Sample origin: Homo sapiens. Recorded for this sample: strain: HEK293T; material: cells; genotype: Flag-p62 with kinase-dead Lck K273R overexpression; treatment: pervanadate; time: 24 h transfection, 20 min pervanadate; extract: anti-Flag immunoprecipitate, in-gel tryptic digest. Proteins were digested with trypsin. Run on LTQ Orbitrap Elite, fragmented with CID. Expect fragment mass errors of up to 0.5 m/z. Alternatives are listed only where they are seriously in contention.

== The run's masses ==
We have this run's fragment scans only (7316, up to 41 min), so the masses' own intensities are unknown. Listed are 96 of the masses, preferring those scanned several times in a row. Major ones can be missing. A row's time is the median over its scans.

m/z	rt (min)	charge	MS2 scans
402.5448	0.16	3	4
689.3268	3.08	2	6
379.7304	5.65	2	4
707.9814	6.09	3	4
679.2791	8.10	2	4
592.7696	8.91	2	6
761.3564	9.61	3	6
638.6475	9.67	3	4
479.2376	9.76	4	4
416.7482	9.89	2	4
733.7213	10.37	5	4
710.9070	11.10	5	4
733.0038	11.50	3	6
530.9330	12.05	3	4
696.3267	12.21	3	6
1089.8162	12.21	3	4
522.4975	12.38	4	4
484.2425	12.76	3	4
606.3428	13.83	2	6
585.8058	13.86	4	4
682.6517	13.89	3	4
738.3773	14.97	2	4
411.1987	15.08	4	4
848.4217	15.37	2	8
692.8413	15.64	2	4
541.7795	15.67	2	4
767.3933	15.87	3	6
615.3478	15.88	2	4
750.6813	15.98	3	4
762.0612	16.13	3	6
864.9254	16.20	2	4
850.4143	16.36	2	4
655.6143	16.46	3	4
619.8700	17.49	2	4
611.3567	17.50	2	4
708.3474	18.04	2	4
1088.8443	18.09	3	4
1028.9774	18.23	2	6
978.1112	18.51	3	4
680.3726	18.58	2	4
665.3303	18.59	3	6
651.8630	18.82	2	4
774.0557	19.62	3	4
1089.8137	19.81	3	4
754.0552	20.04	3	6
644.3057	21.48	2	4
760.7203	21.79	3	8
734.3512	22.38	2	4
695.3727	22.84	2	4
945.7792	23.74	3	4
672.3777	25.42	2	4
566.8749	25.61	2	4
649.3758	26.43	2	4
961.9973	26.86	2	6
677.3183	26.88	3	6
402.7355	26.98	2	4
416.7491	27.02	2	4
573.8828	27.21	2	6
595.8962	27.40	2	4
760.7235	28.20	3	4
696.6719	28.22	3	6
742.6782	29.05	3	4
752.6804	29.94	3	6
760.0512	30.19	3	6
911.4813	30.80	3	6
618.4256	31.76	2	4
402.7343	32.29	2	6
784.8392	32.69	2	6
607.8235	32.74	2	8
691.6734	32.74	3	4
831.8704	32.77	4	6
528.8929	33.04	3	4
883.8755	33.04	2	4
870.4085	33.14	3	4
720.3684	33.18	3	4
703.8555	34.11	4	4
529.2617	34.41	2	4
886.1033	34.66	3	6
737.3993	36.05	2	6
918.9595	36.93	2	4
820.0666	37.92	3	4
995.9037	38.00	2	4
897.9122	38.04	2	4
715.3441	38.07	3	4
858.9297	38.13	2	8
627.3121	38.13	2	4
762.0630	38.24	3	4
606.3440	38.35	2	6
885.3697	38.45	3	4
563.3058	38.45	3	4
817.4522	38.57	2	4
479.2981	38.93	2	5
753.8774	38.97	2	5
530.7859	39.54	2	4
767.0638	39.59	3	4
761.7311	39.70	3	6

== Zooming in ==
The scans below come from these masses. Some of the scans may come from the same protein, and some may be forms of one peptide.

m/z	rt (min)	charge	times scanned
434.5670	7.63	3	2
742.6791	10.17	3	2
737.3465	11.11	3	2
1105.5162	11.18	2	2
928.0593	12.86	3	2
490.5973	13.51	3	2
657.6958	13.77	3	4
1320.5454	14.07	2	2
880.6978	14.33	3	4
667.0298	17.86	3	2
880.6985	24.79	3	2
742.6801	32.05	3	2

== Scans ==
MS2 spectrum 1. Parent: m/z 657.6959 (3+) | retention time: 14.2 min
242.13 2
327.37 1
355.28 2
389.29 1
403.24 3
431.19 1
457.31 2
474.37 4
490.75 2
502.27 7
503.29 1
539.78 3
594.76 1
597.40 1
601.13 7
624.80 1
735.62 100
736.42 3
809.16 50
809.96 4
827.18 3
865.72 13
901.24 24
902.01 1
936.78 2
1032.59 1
Fragment ions: a5 (474.37); y13^3 (490.75); b5 (502.27); b5 13C (503.29); y16^3 (601.13); y13^2 (735.62); y14^2 (809.16); y15^2 (865.72); y16^2 (901.24); y17^2 (936.78)
Sequence: VAALFPALRPGGFQAHYR
How sure: highly likely, 90%
Next best: nothing close
Protein: Sequestosome-1 (SQSTM1, Q13501)

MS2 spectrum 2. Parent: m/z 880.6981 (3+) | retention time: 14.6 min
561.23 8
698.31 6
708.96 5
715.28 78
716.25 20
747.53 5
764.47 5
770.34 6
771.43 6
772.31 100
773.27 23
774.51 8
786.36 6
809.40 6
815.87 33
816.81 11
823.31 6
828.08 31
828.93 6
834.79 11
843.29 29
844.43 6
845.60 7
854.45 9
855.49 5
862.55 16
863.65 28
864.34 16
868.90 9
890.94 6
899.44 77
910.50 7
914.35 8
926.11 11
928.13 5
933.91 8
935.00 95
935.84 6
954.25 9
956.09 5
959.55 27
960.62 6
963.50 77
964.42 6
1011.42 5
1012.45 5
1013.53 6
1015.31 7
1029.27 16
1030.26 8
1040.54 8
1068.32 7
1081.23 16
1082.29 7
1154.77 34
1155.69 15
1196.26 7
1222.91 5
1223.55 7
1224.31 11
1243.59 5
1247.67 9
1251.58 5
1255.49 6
Fragment ions: y4 (561.23); y6 (715.28); y7 (772.31); y7 13C (773.27); b14^2 (828.08); y8 (843.29); y8 13C (844.43); b16^2 (899.44); y9 (914.35); b17-18^2 (926.11); b17^2 (935.00); b18^2 (963.50); b8 (1029.27); b8 13C (1030.26); b20^2 (1040.54); b10 (1255.49)
Sequence: FSFC(cam)C(pam)SPEPEAEAEAAAGPGPC(cam)ER
How sure: less likely, 35%
Next best: nothing close
Protein: Sequestosome-1 (SQSTM1, Q13501), if the peptide is right

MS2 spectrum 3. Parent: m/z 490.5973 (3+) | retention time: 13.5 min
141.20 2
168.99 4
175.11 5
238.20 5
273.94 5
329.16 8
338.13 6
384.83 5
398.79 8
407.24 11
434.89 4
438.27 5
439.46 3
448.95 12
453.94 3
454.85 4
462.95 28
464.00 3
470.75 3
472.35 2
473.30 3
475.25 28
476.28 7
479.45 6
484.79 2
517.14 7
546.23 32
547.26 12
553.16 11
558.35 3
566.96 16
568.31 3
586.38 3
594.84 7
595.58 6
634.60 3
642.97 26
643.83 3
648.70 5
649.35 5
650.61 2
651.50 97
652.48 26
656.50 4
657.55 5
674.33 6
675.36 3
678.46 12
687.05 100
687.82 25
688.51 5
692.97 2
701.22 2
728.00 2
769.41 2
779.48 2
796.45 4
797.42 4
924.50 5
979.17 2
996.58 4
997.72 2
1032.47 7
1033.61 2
Fragment ions: b2 (168.99); y1 (175.11); y2 (338.13); b8^2 (398.79); b4 (438.27); b9^2 (462.95); y3 (475.25); y3 13C (476.28); y4 (546.23); y4 13C (547.26); b11^2 (566.96); y10^2 (594.84); y11-17^2 (642.97); b7 (649.35); y11^2 (651.50); y5 (674.33); y5 13C (675.36); y12-17^2 (678.46); y12^2 (687.05); b8 (796.45); b9 (924.50); y9 (1032.47); y9 13C (1033.61)
Sequence: PALRPGGFQAHYR
How sure: almost certain, 99%
Next best: nothing close
Protein: Sequestosome-1 (SQSTM1, Q13501)

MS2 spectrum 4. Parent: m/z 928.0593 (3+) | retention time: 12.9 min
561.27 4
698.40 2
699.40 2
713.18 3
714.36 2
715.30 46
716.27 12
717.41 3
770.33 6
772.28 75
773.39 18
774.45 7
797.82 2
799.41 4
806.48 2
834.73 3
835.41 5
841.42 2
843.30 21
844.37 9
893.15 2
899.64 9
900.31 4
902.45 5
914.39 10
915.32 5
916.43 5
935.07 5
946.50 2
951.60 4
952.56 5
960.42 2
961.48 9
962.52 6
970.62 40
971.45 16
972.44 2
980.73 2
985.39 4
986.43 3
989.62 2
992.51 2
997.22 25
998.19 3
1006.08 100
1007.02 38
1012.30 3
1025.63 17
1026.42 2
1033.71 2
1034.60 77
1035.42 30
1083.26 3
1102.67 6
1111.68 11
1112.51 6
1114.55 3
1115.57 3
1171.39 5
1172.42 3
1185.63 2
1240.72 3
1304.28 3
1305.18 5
Fragment ions: y4 (561.27); y6 (715.30); y6 13C (716.27); y7 (772.28); y7 13C (773.39); b13^2 (799.41); y8 (843.30); y8 13C (844.37); b15^2 (899.64); y9 (914.39); y9 13C (915.32); b17-18^2 (961.48); b17^2 (970.62); y10 (985.39); y10 13C (986.43); b18-18^2 or b18-17^2 (997.22); b18^2 (1006.08); b19-18^2 (1025.63); b19^2 (1034.60); b21^2 (1111.68); b9 (1171.39); b9 13C (1172.42); y12 (1185.63)
Sequence: RFSFC(cam)C(cam)SPEPEAEAEAAAGPGPC(cam)ER
How sure: almost certain, 99%
Next best: nothing close
Protein: Sequestosome-1 (SQSTM1, Q13501)

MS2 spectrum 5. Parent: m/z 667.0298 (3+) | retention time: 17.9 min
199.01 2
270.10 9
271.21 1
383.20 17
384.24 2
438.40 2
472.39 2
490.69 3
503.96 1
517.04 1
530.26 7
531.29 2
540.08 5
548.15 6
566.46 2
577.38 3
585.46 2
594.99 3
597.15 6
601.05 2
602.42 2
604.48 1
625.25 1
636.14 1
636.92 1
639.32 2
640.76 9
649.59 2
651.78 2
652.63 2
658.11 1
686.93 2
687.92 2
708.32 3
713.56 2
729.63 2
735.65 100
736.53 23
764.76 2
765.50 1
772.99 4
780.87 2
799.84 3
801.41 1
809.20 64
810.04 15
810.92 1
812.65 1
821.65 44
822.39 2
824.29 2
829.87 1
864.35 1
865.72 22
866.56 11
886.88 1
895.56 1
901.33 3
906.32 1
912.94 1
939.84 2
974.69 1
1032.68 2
Relative to scan 1, the neutral mass is about 28.00 Da heavier. The peaks in common include scan 1's y13^2, y13^3, y14^2 and y15^2. Shifted by that mass: scan 1's b5 to 530.26.
Fragment ions: b2 (199.01); b3 (270.10); b4 (383.20); b4 13C (384.24); y13^3 (490.69); b5 (530.26); b5 13C (531.29); y15^3 (577.38); y10^2 (594.99); y13^2 (735.65); y14^2 (809.20); y15^2 (865.72)
Sequence: (fo)-VAALFPALRPGGFQAHYR
How sure: highly likely, 85%
Next best: nothing close
Protein: Sequestosome-1 (SQSTM1, Q13501)

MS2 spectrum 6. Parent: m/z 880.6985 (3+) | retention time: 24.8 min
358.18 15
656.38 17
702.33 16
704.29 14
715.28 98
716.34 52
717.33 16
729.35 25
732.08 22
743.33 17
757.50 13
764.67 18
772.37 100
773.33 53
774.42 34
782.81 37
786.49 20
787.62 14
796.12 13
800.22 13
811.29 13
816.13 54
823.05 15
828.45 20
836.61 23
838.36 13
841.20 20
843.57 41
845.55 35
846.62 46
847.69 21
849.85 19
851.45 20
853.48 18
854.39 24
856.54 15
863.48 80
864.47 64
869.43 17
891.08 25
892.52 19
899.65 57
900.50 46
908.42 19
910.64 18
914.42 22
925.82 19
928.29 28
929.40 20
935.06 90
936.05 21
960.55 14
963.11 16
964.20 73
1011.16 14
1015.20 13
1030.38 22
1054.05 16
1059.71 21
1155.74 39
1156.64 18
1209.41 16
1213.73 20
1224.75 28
Fragment ions: y6 (715.28); y7 (772.37); y7 13C (773.33); b14^2 (828.45); y8 (843.57); b16^2 (899.65); y9 (914.42); b17^2 (935.06); y19^2 (963.11); b23-18^2 (1224.75)
Sequence: FSFC(pam)C(cam)SPEPEAEAEAAAGPGPC(cam)ER
How sure: less likely, 30%
Next best: nothing close
Protein: Sequestosome-1 (SQSTM1, Q13501), if the peptide is right

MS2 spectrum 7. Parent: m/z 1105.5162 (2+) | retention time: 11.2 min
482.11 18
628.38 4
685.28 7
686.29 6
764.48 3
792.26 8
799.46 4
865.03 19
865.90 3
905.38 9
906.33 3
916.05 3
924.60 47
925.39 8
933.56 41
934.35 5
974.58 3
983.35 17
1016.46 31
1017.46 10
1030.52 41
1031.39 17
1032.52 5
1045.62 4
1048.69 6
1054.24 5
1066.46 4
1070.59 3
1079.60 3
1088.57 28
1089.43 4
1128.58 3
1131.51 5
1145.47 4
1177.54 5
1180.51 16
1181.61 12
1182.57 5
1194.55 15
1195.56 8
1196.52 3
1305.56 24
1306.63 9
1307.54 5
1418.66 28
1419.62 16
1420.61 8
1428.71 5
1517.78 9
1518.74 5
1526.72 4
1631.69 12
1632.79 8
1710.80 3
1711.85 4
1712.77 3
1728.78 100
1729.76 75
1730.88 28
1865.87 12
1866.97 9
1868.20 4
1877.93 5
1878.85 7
Fragment ions: b4 (482.11); y6 (628.38); y7 (685.28); a7 (764.48); b7 (792.26); y8 (799.46); y16^2 (865.03); b8 (905.38); b8 13C (906.33); y17-18^2 (924.60); y17^2 (933.56); y18^2 (983.35); y10 (1016.46); y10 13C (1017.46); y19^2 (1048.69); b9 (1079.60); y11 (1131.51); b10-17 (1177.54); b10 (1194.55); b10 13C (1195.56); y12 (1305.56); y12 13C (1306.63); y13 (1418.66); y13 13C (1419.62); y14 (1517.78); y14 13C (1518.74); y15 (1631.69); y15 13C (1632.79); y16-18 (1710.80); y16-17 (1711.85); y16-17 13C (1712.77); y16 (1728.78); y16 13C (1729.76); y17 (1865.87); y17 13C (1866.97); b17 (1877.93)
Sequence: NMVHPNVIC(pam)DGC(cam)NGPVVGTR
How sure: highly likely, 90%
Next best: nothing close
Protein: Sequestosome-1 (SQSTM1, Q13501)

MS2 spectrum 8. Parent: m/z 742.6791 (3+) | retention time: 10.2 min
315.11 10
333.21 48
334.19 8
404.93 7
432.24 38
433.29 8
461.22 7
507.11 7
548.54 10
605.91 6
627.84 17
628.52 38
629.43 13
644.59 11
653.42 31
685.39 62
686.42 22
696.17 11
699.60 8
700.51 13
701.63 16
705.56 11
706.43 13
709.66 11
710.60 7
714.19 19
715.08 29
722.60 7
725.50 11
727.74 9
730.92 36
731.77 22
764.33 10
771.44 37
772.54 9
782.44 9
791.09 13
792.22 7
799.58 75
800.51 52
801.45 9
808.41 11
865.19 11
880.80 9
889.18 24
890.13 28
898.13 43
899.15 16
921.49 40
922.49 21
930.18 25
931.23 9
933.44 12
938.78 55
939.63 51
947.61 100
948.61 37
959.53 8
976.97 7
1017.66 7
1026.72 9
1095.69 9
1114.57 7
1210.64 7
Compared with scan 7, this peptide measures about 16.00 Da heavier. Recurring here: scan 7's y6, y7, y8, y16^2 and y17^2. Shifted by that mass: that scan's b7 to 808.41, b8 to 921.49.
Fragment ions: y3-18 or y6^2 (315.11); y3 (333.21); b7^2 (404.93); y4 (432.24); y4 13C (433.29); b8^2 (461.22); y6 (628.52); y6 13C (629.43); y12^2 (653.42); y7 (685.39); y7 13C (686.42); b12-18^2 (705.56); b12^2 (714.19); b13^2 (771.44); y8-17 (782.44); b14-18^2 (791.09); y8 (799.58); b7 (808.41); y16^2 (865.19); b16^2 (898.13); b8 (921.49); b8 13C (922.49); y17^2 (933.44); b17^2 (947.61); b19-18^2 (1017.66); b19^2 (1026.72)
Sequence: NM(ox)VHPNVIC(cam)DGC(pam)NGPVVGTR
How sure: more likely than not, 70%
Next best: nothing close
Protein: Sequestosome-1 (SQSTM1, Q13501), if the peptide is right

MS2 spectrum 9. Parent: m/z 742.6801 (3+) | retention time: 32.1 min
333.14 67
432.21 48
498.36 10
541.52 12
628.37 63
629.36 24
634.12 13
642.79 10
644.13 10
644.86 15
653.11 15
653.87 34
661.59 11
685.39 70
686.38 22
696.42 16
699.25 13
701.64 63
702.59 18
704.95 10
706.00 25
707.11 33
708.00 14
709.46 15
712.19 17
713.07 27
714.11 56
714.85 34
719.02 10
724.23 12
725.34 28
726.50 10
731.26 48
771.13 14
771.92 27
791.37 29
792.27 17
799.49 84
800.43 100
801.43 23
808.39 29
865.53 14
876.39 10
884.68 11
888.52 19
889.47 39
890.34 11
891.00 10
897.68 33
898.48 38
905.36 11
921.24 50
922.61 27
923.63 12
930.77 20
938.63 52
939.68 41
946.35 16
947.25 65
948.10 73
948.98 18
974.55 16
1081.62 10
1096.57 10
Fragment ions: none made
Sequence: unidentified

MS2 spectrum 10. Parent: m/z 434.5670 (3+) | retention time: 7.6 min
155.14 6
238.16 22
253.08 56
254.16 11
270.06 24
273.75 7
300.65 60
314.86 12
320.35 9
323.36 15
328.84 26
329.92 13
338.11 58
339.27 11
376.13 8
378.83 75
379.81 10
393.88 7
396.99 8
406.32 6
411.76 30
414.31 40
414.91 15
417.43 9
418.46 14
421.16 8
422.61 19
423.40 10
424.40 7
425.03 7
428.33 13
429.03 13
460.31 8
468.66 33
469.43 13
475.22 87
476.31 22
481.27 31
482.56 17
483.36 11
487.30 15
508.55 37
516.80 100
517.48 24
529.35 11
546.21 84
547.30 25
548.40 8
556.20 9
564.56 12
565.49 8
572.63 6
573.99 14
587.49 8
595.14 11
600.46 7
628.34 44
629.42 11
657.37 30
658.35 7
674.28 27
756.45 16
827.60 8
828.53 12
Against scan 3, this peptide measures about 168.09 Da lighter. Shared peaks include that scan's y2, y3, y4 and y5. Shifted by that mass, divided by the ion's charge: scan 3's b4 to 270.06 (b2 here), b7 to 481.27 (b5 here), b8 to 628.34 (b6 here), b8^2 to 314.86 (b6^2 here), b9 to 756.45 (b7 here).
Fragment ions: y3^2 (238.16); b2-17 (253.08); b2 (270.06); y4^2 (273.75); b6^2 (314.86); y2 (338.11); b7^2 (378.83); y10^3 (396.99); b8^2 (414.31); y8^2 (468.66); y3 (475.22); y3 13C (476.31); b5 (481.27); y9^2 (516.80); y4 (546.21); y4 13C (547.30); b10^2 (564.56); b6 (628.34); b6 13C (629.42); y5 (674.28); b7 (756.45); b8 (827.60)
Sequence: LRPGGFQAHYR
How sure: almost certain, 99%
Next best: nothing close
Protein: Sequestosome-1 (SQSTM1, Q13501)

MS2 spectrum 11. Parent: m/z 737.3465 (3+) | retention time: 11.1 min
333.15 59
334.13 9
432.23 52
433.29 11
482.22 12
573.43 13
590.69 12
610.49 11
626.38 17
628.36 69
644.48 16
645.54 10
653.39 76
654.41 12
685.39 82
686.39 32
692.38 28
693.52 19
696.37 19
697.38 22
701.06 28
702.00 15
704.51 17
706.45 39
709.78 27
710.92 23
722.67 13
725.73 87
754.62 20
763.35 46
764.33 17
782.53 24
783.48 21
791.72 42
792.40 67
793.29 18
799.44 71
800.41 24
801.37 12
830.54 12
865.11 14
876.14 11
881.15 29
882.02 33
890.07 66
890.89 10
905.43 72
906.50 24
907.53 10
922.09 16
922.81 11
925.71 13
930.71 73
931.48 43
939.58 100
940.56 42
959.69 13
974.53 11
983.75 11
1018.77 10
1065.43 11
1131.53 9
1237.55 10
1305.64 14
Same neutral mass as scan 7, at another charge and at about the same time. Recurring here: that scan's b7, b8, y6, y7, y8, y11, y12 and y16^2.
Fragment ions: y3 (333.15); y4 (432.23); y4 13C (433.29); b4 (482.22); b11^2 (626.38); y6 (628.36); y12^2 (653.39); y7 (685.39); y7 13C (686.39); b12-18^2 (697.38); b12^2 (706.45); y13^2 (709.78); b13^2 (763.35); b14^2 (791.72); b7 (792.40); b7 13C (793.29); y8 (799.44); y8 13C (800.41); y16^2 (865.11); b16^2 (890.07); b8 (905.43); b8 13C (906.50); b17^2 (939.58); b19^2 (1018.77); y11 (1131.53); y12 (1305.64)
Sequence: NMVHPNVIC(pam)DGC(cam)NGPVVGTR
How sure: highly likely, 90%
Next best: nothing close
Protein: Sequestosome-1 (SQSTM1, Q13501)

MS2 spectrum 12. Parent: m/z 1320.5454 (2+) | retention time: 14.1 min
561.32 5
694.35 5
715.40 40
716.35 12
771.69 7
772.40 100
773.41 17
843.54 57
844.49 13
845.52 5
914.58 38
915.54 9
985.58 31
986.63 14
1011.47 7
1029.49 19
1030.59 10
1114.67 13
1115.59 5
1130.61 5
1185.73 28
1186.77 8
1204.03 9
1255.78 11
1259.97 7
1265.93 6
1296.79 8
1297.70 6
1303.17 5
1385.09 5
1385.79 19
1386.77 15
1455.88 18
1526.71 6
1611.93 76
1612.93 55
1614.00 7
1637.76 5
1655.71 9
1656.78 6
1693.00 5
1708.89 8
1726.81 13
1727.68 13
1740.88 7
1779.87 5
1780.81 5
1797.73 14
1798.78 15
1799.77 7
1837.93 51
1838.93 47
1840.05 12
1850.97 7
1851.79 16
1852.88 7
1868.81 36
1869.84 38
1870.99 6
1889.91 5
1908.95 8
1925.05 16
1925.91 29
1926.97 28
Compared with scan 4, the neutral mass is about 142.08 Da lighter. The peaks in common include that scan's y4, y6, y7, y8, y9, y10 and y12. Moved by the same mass: that scan's b9 to 1029.49 (b8 here).
Fragment ions: y4 (561.32); y6 (715.40); b5 (716.35); y7 (772.40); y7 13C (773.41); y8 (843.54); y8 13C (844.49); y9 (914.58); y9 13C (915.54); y10 (985.58); y10 13C (986.63); b8-18 (1011.47); b8 (1029.49); b8 13C (1030.59); y11 (1114.67); y11 13C (1115.59); y12 (1185.73); y12 13C (1186.77); b10 (1255.78); y13-18 (1296.79); y14 (1385.79); y14 13C (1386.77); b12 (1455.88); b13 (1526.71); y16 (1611.93); y16 13C (1612.93); b14-18 (1637.76); b14 (1655.71); b14 13C (1656.78); b15-18 (1708.89); b15 (1726.81); b15 13C (1727.68); y17 (1740.88); b16-18 (1779.87); b16-18 13C (1780.81); b16 (1797.73); b16 13C (1798.78); y18 (1837.93); y18 13C (1838.93); b17-18 (1850.97); b17 (1868.81); b17 13C (1869.84); y19 (1925.05); b18 (1925.91); b18 13C (1926.97)
Sequence: FSFC(pam)C(cam)SPEPEAEAEAAAGPGPC(cam)ER
How sure: more likely than not, 70%
Next best: nothing close
Protein: Sequestosome-1 (SQSTM1, Q13501), if the peptide is right

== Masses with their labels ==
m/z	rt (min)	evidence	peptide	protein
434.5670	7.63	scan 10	LRPGGFQAHYR	SQSTM1
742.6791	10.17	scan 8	NM(ox)VHPNVIC(cam)DGC(pam)NGPVVGTR (uncertain)	SQSTM1, if the peptide is right
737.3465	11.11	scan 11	NMVHPNVIC(pam)DGC(cam)NGPVVGTR	SQSTM1
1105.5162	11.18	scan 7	NMVHPNVIC(pam)DGC(cam)NGPVVGTR	SQSTM1
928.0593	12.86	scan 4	RFSFC(cam)C(cam)SPEPEAEAEAAAGPGPC(cam)ER	SQSTM1
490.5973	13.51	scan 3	PALRPGGFQAHYR	SQSTM1
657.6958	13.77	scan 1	VAALFPALRPGGFQAHYR	SQSTM1
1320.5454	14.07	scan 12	FSFC(pam)C(cam)SPEPEAEAEAAAGPGPC(cam)ER (uncertain)	SQSTM1, if the peptide is right
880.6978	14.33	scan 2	FSFC(cam)C(pam)SPEPEAEAEAAAGPGPC(cam)ER (only a guess)	SQSTM1, if the peptide is right
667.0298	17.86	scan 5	(fo)-VAALFPALRPGGFQAHYR	SQSTM1
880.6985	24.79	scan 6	FSFC(pam)C(cam)SPEPEAEAEAAAGPGPC(cam)ER (only a guess)	SQSTM1, if the peptide is right
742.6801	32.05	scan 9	unknown	-

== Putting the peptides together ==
- Scans 1, 3, 4, 5, 7, 10 and 11: 5 peptides of Sequestosome-1 (SQSTM1, Q13501). These scans cover residues 22-46, 51-68 and 120-139 of its 440 residues. Scans 2, 6, 8 and 12 may belong here too.